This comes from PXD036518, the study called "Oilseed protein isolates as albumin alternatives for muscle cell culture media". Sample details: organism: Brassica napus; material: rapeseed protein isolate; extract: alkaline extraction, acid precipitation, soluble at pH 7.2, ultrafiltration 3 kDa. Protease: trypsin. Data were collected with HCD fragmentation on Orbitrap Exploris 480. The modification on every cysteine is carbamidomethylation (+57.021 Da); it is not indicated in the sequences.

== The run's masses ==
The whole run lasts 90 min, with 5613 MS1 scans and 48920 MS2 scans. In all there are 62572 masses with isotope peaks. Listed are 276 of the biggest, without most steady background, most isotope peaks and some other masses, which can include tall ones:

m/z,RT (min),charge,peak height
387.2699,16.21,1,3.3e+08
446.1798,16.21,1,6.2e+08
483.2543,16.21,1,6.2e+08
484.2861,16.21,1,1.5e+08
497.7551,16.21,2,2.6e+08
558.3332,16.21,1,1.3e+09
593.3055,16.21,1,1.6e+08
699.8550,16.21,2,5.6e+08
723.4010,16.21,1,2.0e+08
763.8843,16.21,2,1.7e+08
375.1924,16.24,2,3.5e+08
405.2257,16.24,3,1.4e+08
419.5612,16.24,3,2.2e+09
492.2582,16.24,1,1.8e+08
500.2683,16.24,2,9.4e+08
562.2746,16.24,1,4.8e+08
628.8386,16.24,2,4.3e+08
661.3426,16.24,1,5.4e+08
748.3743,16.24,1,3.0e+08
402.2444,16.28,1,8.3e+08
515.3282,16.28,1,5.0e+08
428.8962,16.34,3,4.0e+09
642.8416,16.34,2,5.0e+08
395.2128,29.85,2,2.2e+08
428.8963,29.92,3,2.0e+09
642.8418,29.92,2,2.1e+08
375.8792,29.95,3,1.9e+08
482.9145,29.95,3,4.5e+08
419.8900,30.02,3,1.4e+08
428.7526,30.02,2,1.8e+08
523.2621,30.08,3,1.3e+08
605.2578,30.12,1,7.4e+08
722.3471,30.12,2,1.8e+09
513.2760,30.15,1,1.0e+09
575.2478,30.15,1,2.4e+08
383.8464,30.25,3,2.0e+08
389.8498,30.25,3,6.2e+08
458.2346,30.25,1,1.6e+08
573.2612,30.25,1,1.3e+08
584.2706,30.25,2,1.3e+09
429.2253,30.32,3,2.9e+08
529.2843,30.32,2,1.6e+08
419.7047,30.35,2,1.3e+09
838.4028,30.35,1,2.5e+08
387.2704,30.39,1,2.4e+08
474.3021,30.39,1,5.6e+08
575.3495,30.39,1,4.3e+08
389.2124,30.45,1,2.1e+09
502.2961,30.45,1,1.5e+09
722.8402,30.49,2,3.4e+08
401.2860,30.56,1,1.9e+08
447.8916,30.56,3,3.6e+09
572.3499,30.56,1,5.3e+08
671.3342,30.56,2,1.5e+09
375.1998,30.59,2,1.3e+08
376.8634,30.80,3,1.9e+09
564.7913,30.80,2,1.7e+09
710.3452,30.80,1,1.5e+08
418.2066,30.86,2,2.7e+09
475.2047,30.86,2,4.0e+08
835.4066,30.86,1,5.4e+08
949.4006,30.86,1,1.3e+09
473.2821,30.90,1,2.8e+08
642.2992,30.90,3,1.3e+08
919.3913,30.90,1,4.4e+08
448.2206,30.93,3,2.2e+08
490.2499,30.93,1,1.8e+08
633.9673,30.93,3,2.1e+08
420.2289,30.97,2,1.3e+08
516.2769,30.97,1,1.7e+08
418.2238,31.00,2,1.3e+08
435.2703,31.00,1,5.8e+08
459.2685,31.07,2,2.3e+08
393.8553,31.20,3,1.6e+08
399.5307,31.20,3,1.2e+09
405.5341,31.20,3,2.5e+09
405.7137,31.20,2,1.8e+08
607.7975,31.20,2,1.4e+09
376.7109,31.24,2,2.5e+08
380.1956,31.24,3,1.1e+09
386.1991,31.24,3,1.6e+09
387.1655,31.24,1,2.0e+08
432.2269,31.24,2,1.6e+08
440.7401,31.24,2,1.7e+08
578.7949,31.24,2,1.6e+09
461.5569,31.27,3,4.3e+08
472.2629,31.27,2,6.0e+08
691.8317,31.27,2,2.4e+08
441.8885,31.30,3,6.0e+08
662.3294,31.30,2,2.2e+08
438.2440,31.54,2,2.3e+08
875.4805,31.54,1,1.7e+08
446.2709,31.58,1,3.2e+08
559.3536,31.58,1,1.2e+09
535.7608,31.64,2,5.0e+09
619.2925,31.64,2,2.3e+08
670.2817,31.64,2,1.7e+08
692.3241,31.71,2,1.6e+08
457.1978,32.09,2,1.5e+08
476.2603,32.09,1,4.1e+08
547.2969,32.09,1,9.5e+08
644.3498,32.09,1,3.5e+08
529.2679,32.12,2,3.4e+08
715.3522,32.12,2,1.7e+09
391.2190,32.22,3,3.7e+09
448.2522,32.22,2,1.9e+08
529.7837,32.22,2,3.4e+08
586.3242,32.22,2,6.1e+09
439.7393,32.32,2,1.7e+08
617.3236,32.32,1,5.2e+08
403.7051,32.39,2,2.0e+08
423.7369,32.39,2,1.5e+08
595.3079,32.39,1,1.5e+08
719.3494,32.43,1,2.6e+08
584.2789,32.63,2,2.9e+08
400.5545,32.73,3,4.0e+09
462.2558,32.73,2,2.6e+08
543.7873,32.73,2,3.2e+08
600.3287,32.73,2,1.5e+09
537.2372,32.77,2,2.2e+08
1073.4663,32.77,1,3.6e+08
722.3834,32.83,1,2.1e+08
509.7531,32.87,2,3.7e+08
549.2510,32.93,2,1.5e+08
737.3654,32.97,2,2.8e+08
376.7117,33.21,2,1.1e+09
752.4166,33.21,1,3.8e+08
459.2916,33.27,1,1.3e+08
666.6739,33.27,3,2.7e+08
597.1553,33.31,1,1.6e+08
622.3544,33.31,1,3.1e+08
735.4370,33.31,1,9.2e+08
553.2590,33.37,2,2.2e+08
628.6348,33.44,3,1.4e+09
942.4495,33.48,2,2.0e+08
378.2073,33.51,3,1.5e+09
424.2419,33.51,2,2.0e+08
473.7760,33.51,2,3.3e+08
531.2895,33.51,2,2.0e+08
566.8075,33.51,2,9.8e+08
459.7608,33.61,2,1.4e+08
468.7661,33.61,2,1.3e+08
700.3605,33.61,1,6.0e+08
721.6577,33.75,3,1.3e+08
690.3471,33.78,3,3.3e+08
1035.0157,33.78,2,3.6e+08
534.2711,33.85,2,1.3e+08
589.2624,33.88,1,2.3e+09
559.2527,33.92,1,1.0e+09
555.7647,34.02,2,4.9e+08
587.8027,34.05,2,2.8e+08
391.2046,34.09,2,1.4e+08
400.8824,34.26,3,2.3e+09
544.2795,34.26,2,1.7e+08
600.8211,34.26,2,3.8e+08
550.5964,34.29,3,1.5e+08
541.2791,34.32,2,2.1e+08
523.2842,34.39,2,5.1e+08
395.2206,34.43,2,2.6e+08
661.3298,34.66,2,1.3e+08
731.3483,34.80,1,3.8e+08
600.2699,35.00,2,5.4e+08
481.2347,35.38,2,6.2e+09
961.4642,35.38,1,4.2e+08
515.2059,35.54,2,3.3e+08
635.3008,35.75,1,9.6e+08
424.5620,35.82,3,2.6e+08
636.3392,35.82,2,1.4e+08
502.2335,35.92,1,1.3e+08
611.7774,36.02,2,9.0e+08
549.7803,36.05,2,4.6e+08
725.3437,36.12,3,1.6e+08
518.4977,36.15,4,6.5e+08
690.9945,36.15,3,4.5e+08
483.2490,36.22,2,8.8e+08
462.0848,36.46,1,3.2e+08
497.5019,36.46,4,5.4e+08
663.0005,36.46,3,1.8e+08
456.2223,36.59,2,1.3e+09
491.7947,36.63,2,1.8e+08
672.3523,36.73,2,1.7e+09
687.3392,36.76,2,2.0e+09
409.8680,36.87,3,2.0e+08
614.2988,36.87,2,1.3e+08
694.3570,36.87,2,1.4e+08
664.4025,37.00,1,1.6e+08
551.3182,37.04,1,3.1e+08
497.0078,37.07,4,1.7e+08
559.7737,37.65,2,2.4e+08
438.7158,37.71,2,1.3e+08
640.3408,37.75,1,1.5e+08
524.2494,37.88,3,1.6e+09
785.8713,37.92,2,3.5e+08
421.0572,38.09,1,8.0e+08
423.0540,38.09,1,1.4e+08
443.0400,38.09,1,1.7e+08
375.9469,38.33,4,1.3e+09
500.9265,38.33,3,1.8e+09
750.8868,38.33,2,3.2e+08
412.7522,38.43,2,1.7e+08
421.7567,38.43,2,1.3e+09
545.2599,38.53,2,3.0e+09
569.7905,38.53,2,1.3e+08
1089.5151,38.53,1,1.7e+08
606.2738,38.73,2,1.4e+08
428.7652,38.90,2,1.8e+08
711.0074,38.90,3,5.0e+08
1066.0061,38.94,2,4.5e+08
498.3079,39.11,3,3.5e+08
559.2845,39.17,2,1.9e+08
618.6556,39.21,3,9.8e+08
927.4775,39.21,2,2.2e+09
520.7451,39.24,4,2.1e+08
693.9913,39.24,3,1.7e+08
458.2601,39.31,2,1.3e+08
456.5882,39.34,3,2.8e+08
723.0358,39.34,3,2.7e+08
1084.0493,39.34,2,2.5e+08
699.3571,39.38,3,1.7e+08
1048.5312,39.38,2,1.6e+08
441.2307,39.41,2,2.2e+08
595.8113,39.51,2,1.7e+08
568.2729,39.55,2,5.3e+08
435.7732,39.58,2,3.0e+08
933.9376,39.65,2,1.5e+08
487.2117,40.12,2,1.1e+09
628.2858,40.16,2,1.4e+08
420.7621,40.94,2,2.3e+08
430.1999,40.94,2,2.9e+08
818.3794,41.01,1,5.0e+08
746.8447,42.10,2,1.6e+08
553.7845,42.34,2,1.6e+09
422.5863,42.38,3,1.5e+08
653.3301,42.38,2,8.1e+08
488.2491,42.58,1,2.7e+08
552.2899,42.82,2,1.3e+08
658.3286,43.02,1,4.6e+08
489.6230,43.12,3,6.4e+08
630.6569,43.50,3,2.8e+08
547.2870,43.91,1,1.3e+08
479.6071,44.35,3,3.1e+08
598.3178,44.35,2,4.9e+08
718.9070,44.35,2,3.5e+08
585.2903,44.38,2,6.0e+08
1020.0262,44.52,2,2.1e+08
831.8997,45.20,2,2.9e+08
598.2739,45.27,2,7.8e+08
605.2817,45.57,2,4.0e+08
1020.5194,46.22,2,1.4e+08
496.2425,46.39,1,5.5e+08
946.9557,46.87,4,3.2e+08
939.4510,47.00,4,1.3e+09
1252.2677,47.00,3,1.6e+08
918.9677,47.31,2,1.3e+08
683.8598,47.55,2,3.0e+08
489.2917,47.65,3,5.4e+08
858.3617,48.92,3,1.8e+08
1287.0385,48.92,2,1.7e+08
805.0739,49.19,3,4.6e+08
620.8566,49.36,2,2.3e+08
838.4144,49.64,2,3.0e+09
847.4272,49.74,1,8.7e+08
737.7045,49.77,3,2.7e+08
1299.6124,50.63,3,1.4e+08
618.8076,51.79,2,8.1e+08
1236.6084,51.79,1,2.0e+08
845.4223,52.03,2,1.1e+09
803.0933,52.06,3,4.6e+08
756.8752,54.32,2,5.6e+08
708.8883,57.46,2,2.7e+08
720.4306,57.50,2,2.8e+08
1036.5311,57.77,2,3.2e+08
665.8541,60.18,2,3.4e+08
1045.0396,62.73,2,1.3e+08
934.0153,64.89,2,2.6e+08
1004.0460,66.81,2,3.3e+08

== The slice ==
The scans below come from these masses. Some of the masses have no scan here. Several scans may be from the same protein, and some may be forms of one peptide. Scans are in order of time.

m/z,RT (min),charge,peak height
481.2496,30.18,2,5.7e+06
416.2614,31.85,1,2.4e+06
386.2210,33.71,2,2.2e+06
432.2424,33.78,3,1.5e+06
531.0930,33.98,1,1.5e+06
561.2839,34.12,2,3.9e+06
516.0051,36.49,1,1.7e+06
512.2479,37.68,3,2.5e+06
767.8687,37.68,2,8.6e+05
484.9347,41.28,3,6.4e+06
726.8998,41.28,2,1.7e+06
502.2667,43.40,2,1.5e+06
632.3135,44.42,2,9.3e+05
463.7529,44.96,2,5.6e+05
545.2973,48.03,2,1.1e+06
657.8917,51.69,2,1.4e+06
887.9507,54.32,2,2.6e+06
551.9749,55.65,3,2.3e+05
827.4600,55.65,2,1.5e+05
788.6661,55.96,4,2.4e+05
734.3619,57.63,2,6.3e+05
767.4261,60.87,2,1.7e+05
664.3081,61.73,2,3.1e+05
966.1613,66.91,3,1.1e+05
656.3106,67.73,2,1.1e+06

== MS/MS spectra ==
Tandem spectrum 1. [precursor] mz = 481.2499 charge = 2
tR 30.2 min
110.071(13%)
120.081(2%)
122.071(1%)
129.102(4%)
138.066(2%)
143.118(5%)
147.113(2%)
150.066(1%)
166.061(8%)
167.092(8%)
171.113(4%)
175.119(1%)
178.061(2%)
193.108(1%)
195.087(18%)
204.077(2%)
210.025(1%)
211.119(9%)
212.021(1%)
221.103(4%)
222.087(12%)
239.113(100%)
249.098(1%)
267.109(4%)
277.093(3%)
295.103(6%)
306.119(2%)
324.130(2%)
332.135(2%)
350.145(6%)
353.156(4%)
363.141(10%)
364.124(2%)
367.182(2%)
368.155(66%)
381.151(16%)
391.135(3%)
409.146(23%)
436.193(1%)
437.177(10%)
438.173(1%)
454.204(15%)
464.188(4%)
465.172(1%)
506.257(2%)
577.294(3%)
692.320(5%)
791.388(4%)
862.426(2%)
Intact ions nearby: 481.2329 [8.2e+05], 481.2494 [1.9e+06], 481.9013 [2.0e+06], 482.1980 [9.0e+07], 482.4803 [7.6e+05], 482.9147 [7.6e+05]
Peak annotations:
a2	143.118
y7	692.320
y1-H2O	129.102
b2	171.113
y8	791.388
y6	577.294
y9	862.426
y1	147.113
y5	506.257
Candidate: VAVDASGQSK
ID confidence: 90%
Also possible: n/a
Source protein: Polyadenylate-binding protein (HID58_057090, A0ABQ8AQ50)

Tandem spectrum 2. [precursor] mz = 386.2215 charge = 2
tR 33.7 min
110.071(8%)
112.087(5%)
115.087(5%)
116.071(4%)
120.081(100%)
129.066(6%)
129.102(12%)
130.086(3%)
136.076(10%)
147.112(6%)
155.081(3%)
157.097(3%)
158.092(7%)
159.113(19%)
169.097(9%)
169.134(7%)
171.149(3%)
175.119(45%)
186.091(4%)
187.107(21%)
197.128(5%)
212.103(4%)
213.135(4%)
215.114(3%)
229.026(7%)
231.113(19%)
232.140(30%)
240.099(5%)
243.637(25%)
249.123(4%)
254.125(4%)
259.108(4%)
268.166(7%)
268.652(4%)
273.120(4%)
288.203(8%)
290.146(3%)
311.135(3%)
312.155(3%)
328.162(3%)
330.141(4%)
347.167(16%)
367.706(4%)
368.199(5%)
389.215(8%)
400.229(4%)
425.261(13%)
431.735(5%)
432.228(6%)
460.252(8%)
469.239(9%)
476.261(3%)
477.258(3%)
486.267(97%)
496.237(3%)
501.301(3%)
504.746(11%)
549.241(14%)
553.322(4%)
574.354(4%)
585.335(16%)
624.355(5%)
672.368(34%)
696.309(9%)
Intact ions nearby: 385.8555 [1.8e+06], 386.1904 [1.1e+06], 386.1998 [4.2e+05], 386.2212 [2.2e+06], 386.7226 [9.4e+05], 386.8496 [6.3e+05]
Peak annotations:
y4	486.267
y1	175.119
y6	672.368
y4++	243.637
b2	187.107
a2	159.113
y5	585.335
y4-NH3	469.239
b2-H2O	169.097
y3	389.215
y1-NH3	158.092
b3-H2O	268.166
internal VP-CO	169.134
imm. R-NH3	112.087
internal VP	197.128
y2-NH3	273.120
y2	290.146
internal PVD	312.155
Candidate: VSVPVDR
ID confidence: 99%
Also possible: n/a
Source protein: indole-3-pyruvate monooxygenase (DARMORV10_A06P04130.1, A0A816S046)

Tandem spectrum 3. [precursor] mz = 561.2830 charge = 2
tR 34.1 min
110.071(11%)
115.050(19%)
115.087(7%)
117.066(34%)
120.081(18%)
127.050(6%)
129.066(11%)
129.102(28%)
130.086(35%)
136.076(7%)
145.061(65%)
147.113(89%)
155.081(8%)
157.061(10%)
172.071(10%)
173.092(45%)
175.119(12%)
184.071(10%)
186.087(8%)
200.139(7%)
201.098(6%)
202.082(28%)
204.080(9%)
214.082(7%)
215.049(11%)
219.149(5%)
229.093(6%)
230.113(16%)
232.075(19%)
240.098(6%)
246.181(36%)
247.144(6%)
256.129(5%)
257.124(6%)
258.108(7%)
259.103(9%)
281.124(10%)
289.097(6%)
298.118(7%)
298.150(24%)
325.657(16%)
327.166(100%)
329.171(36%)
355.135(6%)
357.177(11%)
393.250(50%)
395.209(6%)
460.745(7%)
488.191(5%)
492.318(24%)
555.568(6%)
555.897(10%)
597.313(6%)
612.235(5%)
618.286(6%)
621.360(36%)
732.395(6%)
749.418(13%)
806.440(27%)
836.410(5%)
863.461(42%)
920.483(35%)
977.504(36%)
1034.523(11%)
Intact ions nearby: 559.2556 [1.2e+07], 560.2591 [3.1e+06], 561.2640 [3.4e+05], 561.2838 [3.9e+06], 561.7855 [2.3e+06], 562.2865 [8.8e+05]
Peak annotations:
y1	147.113
b2	145.061
y3	393.250
y8	863.461
y2	246.181
y5	621.360
y10	977.504
y1-NH3	130.086
y9	920.483
a2	117.066
y1-H2O	129.102
b3	202.082
y7	806.440
y4	492.318
internal GG	115.050
imm. F	120.081
internal QE-CO	230.113
y6	749.418
y11	1034.523
internal QEV	357.177
internal GGG	172.071
b3-H2O	184.071
b4	259.103
internal GQ	186.087
y9++	460.745
internal QE	258.108
b5-H2O	298.118
b2-H2O	127.050
b6-H2O	355.135
internal VF	247.144
y7-NH3++	395.209
y6-NH3	732.395
internal QE-H2O	240.098
internal GGGG	229.093
b8-H2O	612.235
internal VF-CO	219.149
Candidate: SGGGGGQEVFVK
ID confidence: 99%
Also possible: n/a
Source protein: indole-3-pyruvate monooxygenase (DARMORV10_A06P04130.1, A0A816S046)

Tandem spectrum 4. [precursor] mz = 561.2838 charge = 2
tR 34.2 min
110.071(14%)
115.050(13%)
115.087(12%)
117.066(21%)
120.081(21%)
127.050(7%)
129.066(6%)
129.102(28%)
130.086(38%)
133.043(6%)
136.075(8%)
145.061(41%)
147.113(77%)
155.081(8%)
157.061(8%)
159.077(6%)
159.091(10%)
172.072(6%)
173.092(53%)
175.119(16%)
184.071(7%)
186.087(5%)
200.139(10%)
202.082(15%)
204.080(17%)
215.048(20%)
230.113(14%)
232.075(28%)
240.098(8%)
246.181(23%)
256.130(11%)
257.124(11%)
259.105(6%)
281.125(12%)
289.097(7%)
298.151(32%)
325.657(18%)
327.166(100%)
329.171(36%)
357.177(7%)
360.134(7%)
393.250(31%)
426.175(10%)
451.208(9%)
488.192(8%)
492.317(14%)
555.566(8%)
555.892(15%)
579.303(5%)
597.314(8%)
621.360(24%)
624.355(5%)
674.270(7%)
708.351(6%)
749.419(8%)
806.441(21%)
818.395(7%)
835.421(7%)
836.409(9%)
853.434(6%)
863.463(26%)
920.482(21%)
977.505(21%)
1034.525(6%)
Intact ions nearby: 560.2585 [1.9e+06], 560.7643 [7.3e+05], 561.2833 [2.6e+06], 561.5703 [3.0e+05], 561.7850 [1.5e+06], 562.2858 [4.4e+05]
The same precursor as scan 3 and at about the same time. Shared peaks include that scan's y4, y5, y6, y7, y8, y9, y10 and y11.
Peak annotations:
y1	147.113
b2	145.061
y1-NH3	130.086
y3	393.250
y1-H2O	129.102
y8	863.463
y5	621.360
y2	246.181
imm. F	120.081
a2	117.066
y9	920.482
y7	806.441
y10	977.505
b3	202.082
y4	492.317
y6	749.419
b3-H2O	184.071
b2-H2O	127.050
internal QEV	357.177
y11	1034.525
b4	259.105
internal GGG	172.072
Candidate: SGGGGGQEVFVK
ID confidence: 99%
Also possible: n/a
Source protein: indole-3-pyruvate monooxygenase (DARMORV10_A06P04130.1, A0A816S046)

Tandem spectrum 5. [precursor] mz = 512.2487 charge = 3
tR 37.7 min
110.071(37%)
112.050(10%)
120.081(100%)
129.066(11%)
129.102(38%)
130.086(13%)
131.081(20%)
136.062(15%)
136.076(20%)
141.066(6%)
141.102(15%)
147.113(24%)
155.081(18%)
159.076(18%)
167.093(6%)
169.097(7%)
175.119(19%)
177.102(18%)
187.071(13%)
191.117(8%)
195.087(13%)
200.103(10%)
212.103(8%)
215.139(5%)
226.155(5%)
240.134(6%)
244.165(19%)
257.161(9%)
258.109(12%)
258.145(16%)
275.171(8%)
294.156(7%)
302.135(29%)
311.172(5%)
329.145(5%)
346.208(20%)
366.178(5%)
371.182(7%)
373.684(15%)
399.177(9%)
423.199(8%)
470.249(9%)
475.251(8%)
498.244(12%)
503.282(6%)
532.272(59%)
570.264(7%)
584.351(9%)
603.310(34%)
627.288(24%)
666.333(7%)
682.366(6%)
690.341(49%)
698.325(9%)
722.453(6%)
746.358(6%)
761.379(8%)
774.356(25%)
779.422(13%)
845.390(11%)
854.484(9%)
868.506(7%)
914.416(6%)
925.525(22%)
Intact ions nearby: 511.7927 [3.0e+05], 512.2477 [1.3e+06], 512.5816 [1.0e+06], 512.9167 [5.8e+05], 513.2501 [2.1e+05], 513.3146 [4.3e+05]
Peak annotations:
imm. F	120.081
y5	532.272
y7	690.341
y1-H2O	129.102
imm. H	110.071
y6	603.310
b7	774.356
b6	627.288
y1	147.113
internal AS-CO	131.081
y3	346.208
internal AS	159.076
a2	177.102
y2-NH3	258.145
internal GH	195.087
internal GE	187.071
y1-NH3	130.086
internal AGE	258.109
b5	498.244
b8	845.390
internal AG	129.066
internal AQ	200.103
b4	399.177
y2-H2O	257.161
a5	470.249
y2	275.171
b8++	423.199
y4	475.251
y8	761.379
internal GHV	294.156
a4	371.182
a7	746.358
internal GH-CO	167.093
internal AS-H2O	141.066
b9-H2O	914.416
internal EAQ	329.145
internal HVE	366.178
Candidate: GFGHVEFASAGEAQK
ID confidence: 99%
Also possible: n/a
Source protein: indole-3-pyruvate monooxygenase (DARMORV10_A06P04130.1, A0A816S046)

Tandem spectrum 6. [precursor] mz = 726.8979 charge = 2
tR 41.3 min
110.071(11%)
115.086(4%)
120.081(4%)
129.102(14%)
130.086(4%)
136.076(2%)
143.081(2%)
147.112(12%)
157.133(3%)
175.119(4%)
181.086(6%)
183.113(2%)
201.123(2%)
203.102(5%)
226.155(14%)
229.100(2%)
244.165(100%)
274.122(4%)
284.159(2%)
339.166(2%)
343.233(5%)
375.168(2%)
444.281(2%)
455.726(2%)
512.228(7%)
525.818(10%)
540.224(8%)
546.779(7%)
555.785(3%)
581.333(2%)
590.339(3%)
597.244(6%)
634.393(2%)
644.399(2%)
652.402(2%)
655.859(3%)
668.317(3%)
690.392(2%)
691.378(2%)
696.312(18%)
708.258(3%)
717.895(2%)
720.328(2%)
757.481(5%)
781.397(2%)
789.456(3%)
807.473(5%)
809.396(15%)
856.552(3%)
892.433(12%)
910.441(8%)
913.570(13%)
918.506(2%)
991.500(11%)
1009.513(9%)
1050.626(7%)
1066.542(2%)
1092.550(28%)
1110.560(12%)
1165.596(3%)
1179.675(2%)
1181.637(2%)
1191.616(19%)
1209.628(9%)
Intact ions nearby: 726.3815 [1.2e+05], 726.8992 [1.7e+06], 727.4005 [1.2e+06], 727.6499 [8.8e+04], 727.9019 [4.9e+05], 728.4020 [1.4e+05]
Peak annotations:
y2	244.165
b11-H2O	1092.550
b12-H2O	1191.616
b7	696.312
b8	809.396
y2-H2O	226.155
y1-H2O	129.102
y9	913.570
b11	1110.560
y1	147.112
b9-H2O	892.433
imm. H	110.071
b10-H2O	991.500
y10++	525.818
b12	1209.628
b10	1009.513
b5	540.224
b9	910.441
a5	512.228
y10	1050.626
b11-H2O++	546.779
b6	597.244
y3	343.233
y7	757.481
b3	274.122
a2	115.086
y1-NH3	130.086
a7	668.317
b11++	555.785
y12++	655.859
y11++	590.339
y8	856.552
internal TV	201.123
b9++	455.726
y13++	691.378
precursor-H2O++	717.895
b2	143.081
y11	1179.675
a12	1181.637
y11-H2O++	581.333
a8	781.397
internal TV-H2O	183.113
y4	444.281
y6	644.399
Candidate: AAMEHGVLTVTVPK
ID confidence: 99%
Also possible: n/a
Source protein: BnaC04g54510D protein (BnaC04g54510D, A0A078IU45)

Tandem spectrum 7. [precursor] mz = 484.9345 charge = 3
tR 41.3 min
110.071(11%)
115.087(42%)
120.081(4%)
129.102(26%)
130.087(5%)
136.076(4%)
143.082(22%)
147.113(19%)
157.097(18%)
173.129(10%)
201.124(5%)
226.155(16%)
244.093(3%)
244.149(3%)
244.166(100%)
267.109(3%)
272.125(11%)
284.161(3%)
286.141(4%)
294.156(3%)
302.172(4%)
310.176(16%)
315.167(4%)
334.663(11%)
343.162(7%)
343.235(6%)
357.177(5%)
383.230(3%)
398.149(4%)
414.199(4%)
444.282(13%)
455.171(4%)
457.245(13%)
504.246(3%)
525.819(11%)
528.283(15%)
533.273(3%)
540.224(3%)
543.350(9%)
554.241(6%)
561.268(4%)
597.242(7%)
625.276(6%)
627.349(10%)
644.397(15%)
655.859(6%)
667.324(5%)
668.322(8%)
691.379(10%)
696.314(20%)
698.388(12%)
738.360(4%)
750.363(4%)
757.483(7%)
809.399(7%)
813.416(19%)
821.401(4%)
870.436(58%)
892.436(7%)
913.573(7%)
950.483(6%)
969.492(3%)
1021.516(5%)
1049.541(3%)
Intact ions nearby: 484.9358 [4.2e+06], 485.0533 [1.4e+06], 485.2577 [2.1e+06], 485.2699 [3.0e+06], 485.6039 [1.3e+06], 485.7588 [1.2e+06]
The same neutral mass as scan 6, in a different charge state and at about the same time. Shared peaks include scan 6's y3, y4, y6, y7, y9, y10++, y12++ and y13++.
Peak annotations:
y2	244.166
a2	115.087
y1-H2O	129.102
b2	143.082
b7	696.314
y1	147.113
y2-H2O	226.155
y6	644.397
y4	444.282
imm. H	110.071
y10++	525.819
y13++	691.379
internal TV-CO	173.129
y5	543.350
a7	668.322
y9	913.573
b6	597.242
b8	809.399
y7	757.483
b9-H2O	892.436
y12++	655.859
y3	343.235
internal TV	201.124
y1-NH3	130.087
internal MEH	398.149
internal TVT	302.172
internal MEHG	455.171
internal HGV	294.156
internal EH	267.109
internal TVT-H2O	284.161
b5	540.224
Candidate: AAMEHGVLTVTVPK
ID confidence: 99%
Also possible: n/a
Source protein: BnaC04g54510D protein (BnaC04g54510D, A0A078IU45)
Likely also present: VGDAVAFYK (2+, m/z 485.26): b2 157.097, b3 272.125, y2 310.176, b4 343.162, y3 457.245, y4 528.283, y5 627.349, y6 698.388, y7 813.416, y8 870.436

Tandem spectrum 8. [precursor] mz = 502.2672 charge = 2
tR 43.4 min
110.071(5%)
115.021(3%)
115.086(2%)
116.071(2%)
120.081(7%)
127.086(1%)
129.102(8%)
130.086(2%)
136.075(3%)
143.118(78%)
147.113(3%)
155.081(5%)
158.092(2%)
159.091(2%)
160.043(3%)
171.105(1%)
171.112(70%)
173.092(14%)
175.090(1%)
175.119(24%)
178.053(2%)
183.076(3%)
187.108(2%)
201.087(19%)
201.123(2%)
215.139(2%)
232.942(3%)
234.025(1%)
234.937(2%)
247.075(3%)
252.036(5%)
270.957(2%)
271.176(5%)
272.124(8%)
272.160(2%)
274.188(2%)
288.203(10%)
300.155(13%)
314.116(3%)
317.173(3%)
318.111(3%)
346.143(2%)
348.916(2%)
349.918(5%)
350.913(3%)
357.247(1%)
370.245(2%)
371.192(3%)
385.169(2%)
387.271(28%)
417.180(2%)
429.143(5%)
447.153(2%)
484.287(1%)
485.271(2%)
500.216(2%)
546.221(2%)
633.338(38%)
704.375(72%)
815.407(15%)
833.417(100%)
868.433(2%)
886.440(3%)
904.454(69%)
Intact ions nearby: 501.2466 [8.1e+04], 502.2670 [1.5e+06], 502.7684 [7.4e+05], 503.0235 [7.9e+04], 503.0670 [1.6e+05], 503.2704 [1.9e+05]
Peak annotations:
y7	833.417
a2	143.118
y6	704.375
b2	171.112
y8	904.454
y5	633.338
y3	387.271
y1	175.119
internal AE	201.087
y7-H2O	815.407
internal AE-CO	173.092
b3	300.155
y2	288.203
internal AEA	272.124
y2-NH3	271.176
internal AMD	318.111
b4	371.192
internal MD	247.075
internal AE-H2O	183.076
y5++	317.173
y8-H2O	886.440
y1-NH3	158.092
y4-NH3	485.271
internal EAMD	447.153
internal AMDV	417.180
y3-NH3	370.245
internal MDV	346.143
a3	272.160
y4-H2O	484.287
Candidate: VAEAMDVLR
ID confidence: 99%
Also possible: n/a
Source protein: Polyadenylate-binding protein (HID58_057090, A0ABQ8AQ50)

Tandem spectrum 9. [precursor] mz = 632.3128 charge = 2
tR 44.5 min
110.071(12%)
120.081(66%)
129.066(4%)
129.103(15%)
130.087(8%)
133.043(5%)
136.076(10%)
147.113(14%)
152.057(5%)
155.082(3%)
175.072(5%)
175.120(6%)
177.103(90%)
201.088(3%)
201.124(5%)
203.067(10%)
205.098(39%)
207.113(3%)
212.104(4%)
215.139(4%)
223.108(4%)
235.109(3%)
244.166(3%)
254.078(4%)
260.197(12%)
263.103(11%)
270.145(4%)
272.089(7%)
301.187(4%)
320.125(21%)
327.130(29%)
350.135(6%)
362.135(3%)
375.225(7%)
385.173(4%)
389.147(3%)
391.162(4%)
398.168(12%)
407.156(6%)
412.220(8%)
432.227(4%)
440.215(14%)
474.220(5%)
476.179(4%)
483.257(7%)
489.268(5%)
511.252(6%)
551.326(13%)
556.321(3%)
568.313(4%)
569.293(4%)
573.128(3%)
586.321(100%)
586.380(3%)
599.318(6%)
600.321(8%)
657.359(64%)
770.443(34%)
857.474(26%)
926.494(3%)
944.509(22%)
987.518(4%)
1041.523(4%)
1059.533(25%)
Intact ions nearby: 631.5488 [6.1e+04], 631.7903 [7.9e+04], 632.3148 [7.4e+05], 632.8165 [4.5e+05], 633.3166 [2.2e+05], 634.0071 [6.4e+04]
Peak annotations:
y5	586.321
a2	177.103
imm. F	120.081
y6	657.359
b2	205.098
y7	770.443
internal PND	327.130
y8	857.474
y10	1059.533
y9	944.509
b3	320.125
y1-H2O	129.103
y1	147.113
internal PNDI	440.215
internal APND	398.168
y2	260.197
internal FD	263.103
internal DS	203.067
y1-NH3	130.087
y3	375.225
internal FDS	350.135
b4	407.156
internal SS	175.072
y4	489.268
internal SL	201.124
internal PN	212.104
b5-H2O	476.179
y10-H2O	1041.523
y5-NH3	569.293
y5-H2O	568.313
internal FD-CO	235.109
b4-H2O	389.147
y9-H2O	926.494
Candidate: GFDSSLAPNDIK
ID confidence: 99%
Also possible: n/a
Source protein: indole-3-pyruvate monooxygenase (DARMORV10_A06P04130.1, A0A816S046)

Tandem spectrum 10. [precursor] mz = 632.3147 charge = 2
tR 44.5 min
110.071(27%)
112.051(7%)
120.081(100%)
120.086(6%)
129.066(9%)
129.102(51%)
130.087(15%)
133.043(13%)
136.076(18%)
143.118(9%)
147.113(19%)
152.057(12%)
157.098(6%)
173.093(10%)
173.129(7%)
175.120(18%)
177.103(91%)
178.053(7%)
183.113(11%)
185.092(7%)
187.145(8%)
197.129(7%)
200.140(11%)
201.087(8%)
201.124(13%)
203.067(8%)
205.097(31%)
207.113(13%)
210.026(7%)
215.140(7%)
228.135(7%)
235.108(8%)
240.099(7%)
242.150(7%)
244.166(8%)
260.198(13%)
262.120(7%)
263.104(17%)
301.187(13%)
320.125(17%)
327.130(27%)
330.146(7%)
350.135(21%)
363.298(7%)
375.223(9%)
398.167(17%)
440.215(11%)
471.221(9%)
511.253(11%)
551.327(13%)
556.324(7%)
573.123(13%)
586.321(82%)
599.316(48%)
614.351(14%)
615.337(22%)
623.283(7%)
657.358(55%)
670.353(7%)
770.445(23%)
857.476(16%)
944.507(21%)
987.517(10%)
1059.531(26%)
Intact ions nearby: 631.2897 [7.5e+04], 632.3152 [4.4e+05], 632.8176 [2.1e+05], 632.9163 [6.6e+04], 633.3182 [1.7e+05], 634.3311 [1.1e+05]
The same precursor as scan 9 and at about the same time. Recurring here: scan 9's y2, y3, y5, y6, y7, y8, y9 and y10.
Peak annotations:
imm. F	120.081
a2	177.103
y5	586.321
y6	657.358
y1-H2O	129.102
b2	205.097
internal PND	327.130
y10	1059.531
y7	770.445
y9	944.507
internal FDS	350.135
y1	147.113
internal FD	263.104
b3	320.125
internal APND	398.167
y8	857.476
y1-NH3	130.087
internal SL	201.124
y2	260.198
internal SL-H2O	183.113
internal PNDI	440.215
y3	375.223
internal FD-CO	235.108
internal DS	203.067
internal SL-CO	173.129
Candidate: GFDSSLAPNDIK
ID confidence: 99%
Also possible: n/a
Source protein: indole-3-pyruvate monooxygenase (DARMORV10_A06P04130.1, A0A816S046)

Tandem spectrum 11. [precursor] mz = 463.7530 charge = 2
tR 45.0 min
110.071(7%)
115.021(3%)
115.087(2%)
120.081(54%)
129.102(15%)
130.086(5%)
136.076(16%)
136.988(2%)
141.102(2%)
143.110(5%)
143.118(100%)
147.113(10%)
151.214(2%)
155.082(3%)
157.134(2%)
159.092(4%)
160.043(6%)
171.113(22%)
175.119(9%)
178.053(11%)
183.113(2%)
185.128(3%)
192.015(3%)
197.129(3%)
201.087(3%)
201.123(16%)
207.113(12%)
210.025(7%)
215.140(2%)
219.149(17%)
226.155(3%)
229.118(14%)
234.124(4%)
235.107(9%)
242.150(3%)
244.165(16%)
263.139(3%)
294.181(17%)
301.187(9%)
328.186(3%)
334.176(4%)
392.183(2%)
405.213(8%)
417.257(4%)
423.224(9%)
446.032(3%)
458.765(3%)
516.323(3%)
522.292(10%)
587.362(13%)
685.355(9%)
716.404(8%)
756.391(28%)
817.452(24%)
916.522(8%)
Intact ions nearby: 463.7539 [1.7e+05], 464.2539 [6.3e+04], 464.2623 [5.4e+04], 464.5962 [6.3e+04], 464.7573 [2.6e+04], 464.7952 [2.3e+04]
Peak annotations:
a2	143.118
imm. F	120.081
y6	756.391
b2	171.113
y2	294.181
imm. Y	136.076
internal VE-CO	201.123
y1-H2O	129.102
internal VE	229.118
internal AY-CO	207.113
y1	147.113
y4	522.292
y5	685.355
internal AY	235.107
y3	423.224
b4	405.213
y1-NH3	130.086
y5-H2O++	334.176
internal YV	263.139
internal IA	185.128
b3	242.150
internal YVE	392.183
internal IA-CO	157.134
Candidate: GIAYVEFK
ID confidence: 99%
Also possible: n/a
Source protein: indole-3-pyruvate monooxygenase (DARMORV10_A06P04130.1, A0A816S046)

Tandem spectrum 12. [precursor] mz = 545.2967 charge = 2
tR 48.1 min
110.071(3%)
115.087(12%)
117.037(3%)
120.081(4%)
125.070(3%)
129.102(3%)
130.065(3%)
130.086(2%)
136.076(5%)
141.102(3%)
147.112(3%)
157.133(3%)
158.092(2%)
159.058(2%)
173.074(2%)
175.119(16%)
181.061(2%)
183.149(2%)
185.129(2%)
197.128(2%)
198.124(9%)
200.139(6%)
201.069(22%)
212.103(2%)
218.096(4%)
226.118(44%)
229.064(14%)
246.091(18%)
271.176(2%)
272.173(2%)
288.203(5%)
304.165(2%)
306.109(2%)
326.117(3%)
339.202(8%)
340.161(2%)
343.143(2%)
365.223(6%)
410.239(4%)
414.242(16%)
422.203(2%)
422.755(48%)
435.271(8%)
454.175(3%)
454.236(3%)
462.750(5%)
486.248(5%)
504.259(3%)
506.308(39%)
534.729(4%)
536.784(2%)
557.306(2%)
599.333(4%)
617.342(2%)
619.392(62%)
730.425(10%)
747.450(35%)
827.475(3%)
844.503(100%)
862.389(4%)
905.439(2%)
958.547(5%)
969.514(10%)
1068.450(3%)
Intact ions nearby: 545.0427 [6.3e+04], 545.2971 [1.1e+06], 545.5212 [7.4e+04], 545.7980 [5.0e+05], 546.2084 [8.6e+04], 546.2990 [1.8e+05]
Peak annotations:
y7	844.503
y5	619.392
y7++	422.755
internal PQ	226.118
y4	506.308
y6	747.450
b2	246.091
y7-NH3++	414.242
y1	175.119
b2-NH3	229.064
y6-NH3	730.425
internal PQ-CO	198.124
internal PQI	339.202
y3	435.271
y8	958.547
y2	288.203
a2	218.096
imm. F	120.081
internal PQIA	410.239
y7-NH3	827.475
b3-NH3	326.117
b4-NH3	454.175
internal IA-CO	157.133
internal PQIAF	557.306
precursor-NH3++	536.784
internal NP	212.103
y2-NH3	271.176
b3	343.143
internal NPQ	340.161
y1-NH3	158.092
internal IA	185.129
Candidate: MNPQIAFIR
ID confidence: 99%
Also possible: n/a
Source protein: BnaA09g15760D protein (BnaA09g15760D, A0A078IQZ6)

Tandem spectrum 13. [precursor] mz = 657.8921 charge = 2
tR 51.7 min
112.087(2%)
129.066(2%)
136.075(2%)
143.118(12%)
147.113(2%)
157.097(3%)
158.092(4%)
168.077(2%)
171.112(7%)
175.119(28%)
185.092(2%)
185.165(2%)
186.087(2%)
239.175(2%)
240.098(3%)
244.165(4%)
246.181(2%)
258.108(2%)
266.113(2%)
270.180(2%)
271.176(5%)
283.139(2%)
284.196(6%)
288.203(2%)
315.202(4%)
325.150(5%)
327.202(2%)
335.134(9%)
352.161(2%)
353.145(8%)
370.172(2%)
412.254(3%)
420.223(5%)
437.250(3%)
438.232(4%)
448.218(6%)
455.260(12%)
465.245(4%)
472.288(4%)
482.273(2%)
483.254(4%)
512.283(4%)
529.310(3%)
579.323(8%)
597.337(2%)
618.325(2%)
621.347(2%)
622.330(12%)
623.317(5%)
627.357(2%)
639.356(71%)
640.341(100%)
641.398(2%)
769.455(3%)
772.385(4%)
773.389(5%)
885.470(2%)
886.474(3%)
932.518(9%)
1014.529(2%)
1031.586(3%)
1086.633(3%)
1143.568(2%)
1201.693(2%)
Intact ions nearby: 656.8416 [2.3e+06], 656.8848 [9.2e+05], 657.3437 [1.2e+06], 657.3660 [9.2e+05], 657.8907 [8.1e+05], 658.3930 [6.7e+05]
Peak annotations:
a2	143.118
y8	932.518
b2	171.112
b3	284.196
y2	244.165
y3	315.202
y9	1031.586
y7	769.455
y1	147.113
imm. Y	136.075
y11	1201.693
y6	641.398
Candidate: IGLVYQINVAPK
ID confidence: 90%
Also possible: n/a
Source protein: BnaA09g15760D protein (BnaA09g15760D, A0A078IQZ6)

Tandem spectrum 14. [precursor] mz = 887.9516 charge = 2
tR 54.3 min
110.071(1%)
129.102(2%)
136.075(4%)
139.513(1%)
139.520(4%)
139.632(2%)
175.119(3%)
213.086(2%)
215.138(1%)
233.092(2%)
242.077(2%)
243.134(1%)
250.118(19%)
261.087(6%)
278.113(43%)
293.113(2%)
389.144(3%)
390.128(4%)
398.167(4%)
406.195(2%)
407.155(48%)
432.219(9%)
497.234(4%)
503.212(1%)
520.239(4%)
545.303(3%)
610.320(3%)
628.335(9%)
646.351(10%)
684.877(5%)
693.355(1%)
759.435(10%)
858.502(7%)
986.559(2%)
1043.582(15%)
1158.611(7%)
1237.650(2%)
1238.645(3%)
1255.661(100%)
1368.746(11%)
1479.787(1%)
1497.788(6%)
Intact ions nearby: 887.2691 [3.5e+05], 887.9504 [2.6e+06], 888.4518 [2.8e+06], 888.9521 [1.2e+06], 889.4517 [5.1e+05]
Peak annotations:
y12	1255.661
b3	407.155
b2	278.113
a2	250.118
y10	1043.582
y13	1368.746
y6	646.351
y7	759.435
y4	432.219
y12++	628.335
y8	858.502
y11	1158.611
y14	1497.788
b2-NH3	261.087
y13++	684.877
imm. Y	136.075
b3-NH3	390.128
internal PDGQ	398.167
b4	520.239
internal PDGQV	497.234
y1	175.119
y5	545.303
b3-H2O	389.144
internal PDGQVI	610.320
y12-NH3	1238.645
internal YE	293.113
y12-H2O	1237.650
y9	986.559
internal YEL	406.195
internal PD	213.086
internal IT	215.138
b4-NH3	503.212
y14-H2O	1479.787
internal EL	243.134
Candidate: NYELPDGQVITIGAER
ID confidence: 99%
Also possible: n/a
Source protein: Actin (A0A0B5JHX6)

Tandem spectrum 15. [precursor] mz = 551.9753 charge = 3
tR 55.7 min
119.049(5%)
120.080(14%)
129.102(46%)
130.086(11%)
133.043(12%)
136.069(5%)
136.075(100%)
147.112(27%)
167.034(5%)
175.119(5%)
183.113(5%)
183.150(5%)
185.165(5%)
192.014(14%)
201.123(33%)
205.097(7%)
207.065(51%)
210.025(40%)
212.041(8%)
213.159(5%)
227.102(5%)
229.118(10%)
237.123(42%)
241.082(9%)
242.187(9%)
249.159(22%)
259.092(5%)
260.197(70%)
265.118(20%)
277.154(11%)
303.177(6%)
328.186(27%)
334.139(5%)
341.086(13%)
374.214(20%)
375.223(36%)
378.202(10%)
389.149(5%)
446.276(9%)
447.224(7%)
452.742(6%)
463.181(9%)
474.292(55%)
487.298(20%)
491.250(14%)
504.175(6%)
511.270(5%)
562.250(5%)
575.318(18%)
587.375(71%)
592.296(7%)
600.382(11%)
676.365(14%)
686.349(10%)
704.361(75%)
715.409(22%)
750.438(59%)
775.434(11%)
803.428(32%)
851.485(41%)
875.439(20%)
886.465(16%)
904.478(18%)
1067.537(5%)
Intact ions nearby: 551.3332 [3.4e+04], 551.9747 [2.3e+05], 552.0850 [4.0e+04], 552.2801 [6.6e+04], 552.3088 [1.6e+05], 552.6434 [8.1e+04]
Peak annotations:
imm. Y	136.075
b6	704.361
y5	587.375
y2	260.197
y6	750.438
y4	474.292
y1-H2O	129.102
internal TY-CO	237.123
y7	851.485
y3	375.223
internal VT	201.123
b7	803.428
y1	147.112
internal IVD	328.186
internal YI-CO	249.159
internal TY	265.118
b8	904.478
b5	575.318
b8-H2O	886.465
imm. F	120.080
internal YIVD	491.250
a6	676.365
internal YI	277.154
a7	775.434
y1-NH3	130.086
b6-H2O	686.349
internal TYI	378.202
internal EE-H2O	241.082
internal GFEE	463.181
b2	242.187
b4	446.276
internal LGFE	447.224
internal GF	205.097
b8++	452.742
internal VT-H2O	183.113
internal GFE	334.139
b9	1067.537
internal IV	213.159
internal IV-CO	185.165
internal EE	259.092
Candidate: KLGFEEVTYIVDLK
ID confidence: 99%
Also possible: n/a
Source protein: BnaA09g15760D protein (BnaA09g15760D, A0A078IQZ6)
Likely also present: DLCDLIAAGR (2+, m/z 552.28): y1 175.119, b2 229.118, y3 303.177, y4 374.214, b3 389.149, y5 487.298, b4 504.175, y6 600.382, y7 715.409, y8 875.439

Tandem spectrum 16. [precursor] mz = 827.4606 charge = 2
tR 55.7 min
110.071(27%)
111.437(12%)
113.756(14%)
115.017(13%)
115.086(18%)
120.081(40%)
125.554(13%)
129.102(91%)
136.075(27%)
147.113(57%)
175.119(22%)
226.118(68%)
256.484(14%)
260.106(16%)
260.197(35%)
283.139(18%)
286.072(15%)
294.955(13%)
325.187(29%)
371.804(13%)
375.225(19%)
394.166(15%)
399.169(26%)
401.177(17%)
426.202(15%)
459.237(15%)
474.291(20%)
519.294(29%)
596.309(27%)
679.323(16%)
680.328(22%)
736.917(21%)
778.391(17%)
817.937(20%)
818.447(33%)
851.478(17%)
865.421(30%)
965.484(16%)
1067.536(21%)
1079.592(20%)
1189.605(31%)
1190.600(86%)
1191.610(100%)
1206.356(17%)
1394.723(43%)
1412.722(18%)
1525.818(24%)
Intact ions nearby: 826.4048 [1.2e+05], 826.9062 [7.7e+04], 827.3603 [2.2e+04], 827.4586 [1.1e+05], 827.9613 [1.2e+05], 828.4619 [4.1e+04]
Same neutral mass as scan 15, in a different charge state and at about the same time. The peaks in common include scan 15's b9, y1, y2, y3, y4 and y7.
Peak annotations:
y10-NH3	1191.610
y1-H2O	129.102
y1	147.113
b12	1394.723
imm. F	120.081
y2	260.197
precursor-H2O++	818.447
y10-NH3++	596.309
imm. Y	136.075
y13	1525.818
b9	1067.536
y9	1079.592
y4	474.291
y3	375.225
y12	1412.722
y7	851.478
Candidate: KLGFEEVTYIVDLK
ID confidence: 99%
Also possible: n/a
Source protein: BnaA09g15760D protein (BnaA09g15760D, A0A078IQZ6)

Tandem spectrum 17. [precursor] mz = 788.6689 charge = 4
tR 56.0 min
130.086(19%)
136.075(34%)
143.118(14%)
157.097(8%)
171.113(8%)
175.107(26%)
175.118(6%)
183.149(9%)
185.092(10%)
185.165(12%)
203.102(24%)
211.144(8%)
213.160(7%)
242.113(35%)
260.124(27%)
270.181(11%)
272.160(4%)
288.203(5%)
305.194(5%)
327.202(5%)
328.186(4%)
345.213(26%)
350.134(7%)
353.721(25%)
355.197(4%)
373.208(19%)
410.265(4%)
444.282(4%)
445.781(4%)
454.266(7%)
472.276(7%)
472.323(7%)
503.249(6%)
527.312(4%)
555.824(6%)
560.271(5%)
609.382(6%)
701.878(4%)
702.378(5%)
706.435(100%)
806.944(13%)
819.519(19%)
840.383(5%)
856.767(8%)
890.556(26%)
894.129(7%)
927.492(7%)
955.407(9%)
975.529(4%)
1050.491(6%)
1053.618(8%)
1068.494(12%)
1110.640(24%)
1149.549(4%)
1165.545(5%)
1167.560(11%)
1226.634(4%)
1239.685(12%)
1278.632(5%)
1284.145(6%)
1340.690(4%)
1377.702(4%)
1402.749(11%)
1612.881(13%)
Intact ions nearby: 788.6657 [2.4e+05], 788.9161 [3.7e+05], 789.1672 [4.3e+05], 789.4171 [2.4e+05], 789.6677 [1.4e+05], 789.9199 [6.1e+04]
Peak annotations:
y6	706.435
b3-H2O	242.113
imm. Y	136.075
b3	260.124
a2	175.107
y8	890.556
a4	345.213
y6++	353.721
y10	1110.640
b2	203.102
y7	819.519
b4	373.208
internal GI-CO	143.118
y14	1612.881
y14++	806.944
internal IV-CO	185.165
y11	1239.685
internal GIV	270.181
y12	1402.749
b2-H2O	185.092
internal PI-CO	183.149
internal GI	171.113
internal GV	157.097
internal PI	211.144
y9	1053.618
b5	472.276
b5-H2O	454.266
internal IV	213.160
internal YEG	350.134
y4	472.323
y24++	1284.145
y10++	555.824
internal PIYE	503.249
y1	175.118
y5	609.382
internal PIYEG	560.271
y5++	305.194
y2	288.203
y12++ isotope	702.378
y17++	975.529
b4-H2O	355.197
y12++	701.878
y8++	445.781
internal TGI	272.160
y7++	410.265
y23++	1226.634
y9++	527.312
a5	444.282
internal VLD	328.186
Candidate: TTGIVLDSGDGVSHTVPIYEGYALPHAILR
ID confidence: 99%
Also possible: n/a
Source protein: Actin (A0A0B5JHX6) (or a close relative)

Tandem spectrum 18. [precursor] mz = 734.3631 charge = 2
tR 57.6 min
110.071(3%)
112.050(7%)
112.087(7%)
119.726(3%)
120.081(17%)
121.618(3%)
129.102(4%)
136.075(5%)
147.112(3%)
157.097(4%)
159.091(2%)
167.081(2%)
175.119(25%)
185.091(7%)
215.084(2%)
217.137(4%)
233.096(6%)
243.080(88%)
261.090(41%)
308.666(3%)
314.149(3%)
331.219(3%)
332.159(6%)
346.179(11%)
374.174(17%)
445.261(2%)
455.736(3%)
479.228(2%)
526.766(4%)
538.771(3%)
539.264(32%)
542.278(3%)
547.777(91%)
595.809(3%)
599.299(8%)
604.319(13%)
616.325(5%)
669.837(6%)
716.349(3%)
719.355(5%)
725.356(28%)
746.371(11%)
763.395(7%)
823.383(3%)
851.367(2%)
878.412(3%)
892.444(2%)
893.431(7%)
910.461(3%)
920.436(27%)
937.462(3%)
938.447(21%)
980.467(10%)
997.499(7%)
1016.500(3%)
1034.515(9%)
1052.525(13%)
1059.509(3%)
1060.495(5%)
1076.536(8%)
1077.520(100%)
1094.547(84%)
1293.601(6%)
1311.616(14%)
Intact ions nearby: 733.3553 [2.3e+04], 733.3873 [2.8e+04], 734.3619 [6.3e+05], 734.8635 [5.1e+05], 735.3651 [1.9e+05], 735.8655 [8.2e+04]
Peak annotations:
y9-NH3	1077.520
y9++	547.777
b2-H2O	243.080
y9	1094.547
b2	261.090
y9-NH3++	539.264
precursor-H2O++	725.356
y1	175.119
imm. F	120.081
b3	374.174
y10++	604.319
a3	346.179
y6-NH3	746.371
y8-NH3	980.467
y5-NH3	599.299
y9-H2O	1076.536
y7-NH3	893.431
imm. R-NH3	112.087
y8	997.499
internal PS	185.091
y6	763.395
a2	233.096
b11	1293.601
internal PSF	332.159
y11++	669.837
y5	616.325
internal PS-CO	157.097
internal PSF-H2O	314.149
y7++	455.736
y2	331.219
y9-H2O++	538.771
y7	910.461
y4-NH3	542.278
y10-NH3++	595.809
y3	445.261
internal PS-H2O	167.081
internal PSFF	479.228
Candidate: [Acetyl]-SMIPSFFGNNRR
ID confidence: 99%
Also possible: n/a
Source protein: BnaC04g54510D protein (BnaC04g54510D, A0A078IU45)

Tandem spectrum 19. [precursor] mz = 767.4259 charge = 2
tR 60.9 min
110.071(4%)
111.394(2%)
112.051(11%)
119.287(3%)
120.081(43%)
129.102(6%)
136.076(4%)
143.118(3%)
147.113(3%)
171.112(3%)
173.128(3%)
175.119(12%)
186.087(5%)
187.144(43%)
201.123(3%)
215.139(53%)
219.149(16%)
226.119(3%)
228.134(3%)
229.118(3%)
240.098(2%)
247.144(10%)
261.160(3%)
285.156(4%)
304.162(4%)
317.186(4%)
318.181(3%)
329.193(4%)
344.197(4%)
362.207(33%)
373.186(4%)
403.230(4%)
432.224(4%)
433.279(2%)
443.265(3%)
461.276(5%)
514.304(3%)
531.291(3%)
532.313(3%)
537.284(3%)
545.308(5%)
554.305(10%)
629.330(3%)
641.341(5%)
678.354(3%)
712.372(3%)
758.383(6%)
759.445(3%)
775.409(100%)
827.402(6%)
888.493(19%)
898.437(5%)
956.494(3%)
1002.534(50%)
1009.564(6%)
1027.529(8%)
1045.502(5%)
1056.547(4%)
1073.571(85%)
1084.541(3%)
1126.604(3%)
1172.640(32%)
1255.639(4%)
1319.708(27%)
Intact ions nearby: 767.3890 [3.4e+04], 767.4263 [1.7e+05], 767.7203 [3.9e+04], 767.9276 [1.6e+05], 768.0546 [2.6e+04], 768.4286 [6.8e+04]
Peak annotations:
y6	775.409
y9	1073.571
b2	215.139
y8	1002.534
imm. F	120.081
a2	187.144
b3	362.207
y10	1172.640
y11	1319.708
y7	888.493
internal FV-CO	219.149
y1	175.119
internal FV	247.144
y6-NH3	758.383
b4	461.276
internal AN	186.087
internal FVAN	432.224
y9-NH3	1056.547
internal VAN	285.156
y2	304.162
internal PFQ	373.186
y3	403.230
b3-H2O	344.197
b7	759.445
internal VE-CO	201.123
internal VE	229.118
internal VA-CO	143.118
internal LF	261.160
internal NL	228.134
b6-NH3	629.330
internal FVA	318.181
y9++	537.284
b4-H2O	443.265
b5	532.313
b5-H2O	514.304
y5	678.354
internal VA	171.112
y4	531.291
a4	433.279
Candidate: TLFVANLPFQVER
ID confidence: 99%
Also possible: n/a
Source protein: a variant or close relative of indole-3-pyruvate monooxygenase (DARMORV10_A06P04130.1, A0A816S046)

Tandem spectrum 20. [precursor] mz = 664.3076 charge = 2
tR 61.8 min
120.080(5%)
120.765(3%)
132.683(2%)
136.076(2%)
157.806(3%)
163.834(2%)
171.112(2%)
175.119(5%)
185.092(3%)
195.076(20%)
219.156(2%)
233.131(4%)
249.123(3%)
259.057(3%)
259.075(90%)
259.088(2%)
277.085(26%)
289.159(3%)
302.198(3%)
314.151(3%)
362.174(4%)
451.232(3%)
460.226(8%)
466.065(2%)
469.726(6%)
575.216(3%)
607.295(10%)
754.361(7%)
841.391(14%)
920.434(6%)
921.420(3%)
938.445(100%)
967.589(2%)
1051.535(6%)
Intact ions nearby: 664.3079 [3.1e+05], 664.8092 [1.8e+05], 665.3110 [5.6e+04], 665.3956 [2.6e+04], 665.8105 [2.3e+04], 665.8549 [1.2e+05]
Peak annotations:
y8	938.445
b2-H2O	259.075
b2	277.085
y7	841.391
y5	607.295
y4	460.226
y6	754.361
y8++	469.726
y8-H2O	920.434
y9	1051.535
imm. F	120.080
y1	175.119
a3	362.174
y8-NH3	921.420
y2	289.159
internal PS	185.092
Candidate: [Acetyl]-SM[Oxidation]IPSFFGNNR
ID confidence: 99%
Also possible: n/a
Source protein: BnaC04g54510D protein (BnaC04g54510D, A0A078IU45)

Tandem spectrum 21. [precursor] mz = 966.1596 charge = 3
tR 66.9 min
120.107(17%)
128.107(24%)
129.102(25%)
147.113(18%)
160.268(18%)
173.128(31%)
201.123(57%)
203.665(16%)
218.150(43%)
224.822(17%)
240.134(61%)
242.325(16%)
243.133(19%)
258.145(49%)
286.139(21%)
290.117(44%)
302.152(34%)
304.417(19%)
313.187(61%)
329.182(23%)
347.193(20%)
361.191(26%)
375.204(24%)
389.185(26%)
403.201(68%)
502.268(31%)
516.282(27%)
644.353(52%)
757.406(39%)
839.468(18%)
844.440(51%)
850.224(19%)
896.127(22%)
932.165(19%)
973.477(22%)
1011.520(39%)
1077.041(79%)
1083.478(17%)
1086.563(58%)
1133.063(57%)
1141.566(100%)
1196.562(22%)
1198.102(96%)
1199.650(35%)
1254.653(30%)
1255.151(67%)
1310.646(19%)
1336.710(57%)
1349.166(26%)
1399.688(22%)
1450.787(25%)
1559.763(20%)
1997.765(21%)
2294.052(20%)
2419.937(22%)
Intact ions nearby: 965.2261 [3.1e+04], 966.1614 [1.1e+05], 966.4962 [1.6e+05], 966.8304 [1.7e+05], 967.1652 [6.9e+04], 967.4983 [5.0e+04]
Peak annotations:
y20++	1141.566
y21++	1198.102
y19++	1077.041
internal TGML	403.201
y22++ isotope	1255.151
b3-H2O	240.134
y10	1086.563
y12	1336.710
b2	201.123
y20-NH3++	1133.063
y8	844.440
b3	258.145
internal TGM	290.117
y2	218.150
y18++	1011.520
y7	757.406
y11	1199.650
internal GML	302.152
a2	173.128
b5	502.268
y22++	1254.653
a4	361.191
b4	389.185
y1-H2O	129.102
y3-H2O	329.182
y9	973.477
y3	347.193
internal LE	243.133
y1	147.113
Candidate: VTGMLLEMDQTEVLHLLESPEALEAK
ID confidence: 99%
Also possible: n/a
Source protein: Polyadenylate-binding protein (HID58_057090, A0ABQ8AQ50)

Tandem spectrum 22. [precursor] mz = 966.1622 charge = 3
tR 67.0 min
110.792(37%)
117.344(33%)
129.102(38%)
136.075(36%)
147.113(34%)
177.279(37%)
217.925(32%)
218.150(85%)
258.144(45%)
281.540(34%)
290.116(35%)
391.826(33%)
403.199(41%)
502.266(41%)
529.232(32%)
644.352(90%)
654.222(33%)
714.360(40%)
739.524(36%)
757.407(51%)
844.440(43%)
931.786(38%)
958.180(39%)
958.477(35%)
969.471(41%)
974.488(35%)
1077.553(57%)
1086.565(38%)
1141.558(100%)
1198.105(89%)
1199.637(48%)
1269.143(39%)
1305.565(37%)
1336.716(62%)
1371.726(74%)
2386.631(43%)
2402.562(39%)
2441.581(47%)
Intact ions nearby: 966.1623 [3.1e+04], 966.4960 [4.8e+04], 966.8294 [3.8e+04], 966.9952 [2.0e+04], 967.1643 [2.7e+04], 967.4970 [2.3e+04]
Same precursor as scan 21 and at about the same time. The peaks in common include scan 21's y2, y7, y8, y10, y11, y12, y20++ and y21++.
Peak annotations:
y20++	1141.558
y21++	1198.105
y2	218.150
y12	1336.716
y7	757.407
y11	1199.637
b3	258.144
y8	844.440
internal TGML	403.199
b5	502.266
y1-H2O	129.102
y10	1086.565
internal TGM	290.116
y1	147.113
Candidate: VTGMLLEMDQTEVLHLLESPEALEAK
ID confidence: 90%
Also possible: n/a
Source protein: Polyadenylate-binding protein (HID58_057090, A0ABQ8AQ50)

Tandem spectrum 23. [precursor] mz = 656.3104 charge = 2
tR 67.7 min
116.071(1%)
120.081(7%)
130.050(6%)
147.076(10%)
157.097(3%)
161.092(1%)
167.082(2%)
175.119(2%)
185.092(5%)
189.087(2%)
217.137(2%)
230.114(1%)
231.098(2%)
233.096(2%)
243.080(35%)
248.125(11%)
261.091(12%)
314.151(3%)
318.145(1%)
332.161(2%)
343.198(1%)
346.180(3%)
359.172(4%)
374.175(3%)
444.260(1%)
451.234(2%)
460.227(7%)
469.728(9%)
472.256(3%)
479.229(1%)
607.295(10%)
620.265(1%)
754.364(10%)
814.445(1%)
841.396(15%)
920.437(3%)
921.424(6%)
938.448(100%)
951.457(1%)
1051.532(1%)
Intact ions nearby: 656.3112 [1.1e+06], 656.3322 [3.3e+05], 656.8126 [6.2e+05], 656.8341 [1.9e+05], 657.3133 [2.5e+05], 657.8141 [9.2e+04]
Against scan 20, this peptide measures about 15.99 Da lighter. Shared peaks include scan 20's y1, y4, y5, y6, y7, y8, y8++ and y9. Shifted by that mass: scan 20's b2 to 261.091.
Peak annotations:
y8	938.448
b2-H2O	243.080
y7	841.396
b2	261.091
y5	607.295
y6	754.364
y8++	469.728
imm. F	120.081
y4	460.227
y8-NH3	921.424
b1	130.050
internal PS	185.092
y8-H2O	920.437
internal PS-CO	157.097
a3	346.180
internal PSF-H2O	314.151
b3	374.175
internal PSF	332.161
a2	233.096
internal PS-H2O	167.082
y1	175.119
y9	1051.532
internal PSFF	479.229
Candidate: [Acetyl]-SMIPSFFGNNR
ID confidence: 99%
Also possible: n/a
Source protein: BnaC04g54510D protein (BnaC04g54510D, A0A078IU45)

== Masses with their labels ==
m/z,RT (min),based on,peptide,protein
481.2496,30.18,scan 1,VAVDASGQSK,Polyadenylate-binding protein (A0ABQ8AQ50)
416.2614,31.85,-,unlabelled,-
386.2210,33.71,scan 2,VSVPVDR,indole-3-pyruvate monooxygenase (A0A816S046)
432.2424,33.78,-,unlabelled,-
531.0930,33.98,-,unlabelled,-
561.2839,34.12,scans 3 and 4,SGGGGGQEVFVK,indole-3-pyruvate monooxygenase (A0A816S046)
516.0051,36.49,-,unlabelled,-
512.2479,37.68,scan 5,GFGHVEFASAGEAQK,indole-3-pyruvate monooxygenase (A0A816S046)
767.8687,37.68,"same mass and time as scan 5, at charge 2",GFGHVEFASAGEAQK,indole-3-pyruvate monooxygenase (A0A816S046)
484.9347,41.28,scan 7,AAMEHGVLTVTVPK,BnaC04g54510D protein (A0A078IU45)
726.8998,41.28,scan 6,AAMEHGVLTVTVPK,BnaC04g54510D protein (A0A078IU45)
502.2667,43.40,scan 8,VAEAMDVLR,Polyadenylate-binding protein (A0ABQ8AQ50)
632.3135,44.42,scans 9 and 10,GFDSSLAPNDIK,indole-3-pyruvate monooxygenase (A0A816S046)
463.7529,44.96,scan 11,GIAYVEFK,indole-3-pyruvate monooxygenase (A0A816S046)
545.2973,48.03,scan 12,MNPQIAFIR,BnaA09g15760D protein (A0A078IQZ6)
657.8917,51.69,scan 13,IGLVYQINVAPK,BnaA09g15760D protein (A0A078IQZ6)
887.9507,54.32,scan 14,NYELPDGQVITIGAER,Actin (A0A0B5JHX6)
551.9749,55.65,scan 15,KLGFEEVTYIVDLK,BnaA09g15760D protein (A0A078IQZ6)
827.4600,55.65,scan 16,KLGFEEVTYIVDLK,BnaA09g15760D protein (A0A078IQZ6)
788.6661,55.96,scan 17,TTGIVLDSGDGVSHTVPIYEGYALPHAILR,Actin (A0A0B5JHX6) (or a close relative)
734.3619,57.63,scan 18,[Acetyl]-SMIPSFFGNNRR,BnaC04g54510D protein (A0A078IU45)
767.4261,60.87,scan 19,TLFVANLPFQVER,a variant or close relative of indole-3-pyruvate monooxygenase (A0A816S046)
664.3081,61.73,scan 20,[Acetyl]-SM[Oxidation]IPSFFGNNR,BnaC04g54510D protein (A0A078IU45)
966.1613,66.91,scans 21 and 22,VTGMLLEMDQTEVLHLLESPEALEAK,Polyadenylate-binding protein (A0ABQ8AQ50)
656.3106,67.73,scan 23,[Acetyl]-SMIPSFFGNNR,BnaC04g54510D protein (A0A078IU45)

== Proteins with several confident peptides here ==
- Scans 1, 8, 21 and 22: 3 peptides of Polyadenylate-binding protein (HID58_057090, A0ABQ8AQ50). These scans cover residues 148-157 and 574-608 of its 844 residues.
- Scans 2, 3, 4, 5, 9, 10, 11 and 19: 6 peptides of indole-3-pyruvate monooxygenase (DARMORV10_A06P04130.1, A0A816S046) or of its close relatives.
- Scans 6, 7, 18, 20 and 23: 3 peptides of BnaC04g54510D protein (BnaC04g54510D, A0A078IU45). These scans cover residues 2-13 and 128-141 of its 156 residues.
- Scans 12, 13, 15 and 16: 3 peptides of BnaA09g15760D protein (BnaA09g15760D, A0A078IQZ6). These scans cover residues 31-56 and 89-97 of its 123 residues.
- Scans 14 and 17: 2 peptides of Actin (A0A0B5JHX6). These scans cover residues 150-179 and 241-256 of its 377 residues. 1 of the peptides could also come from a close relative.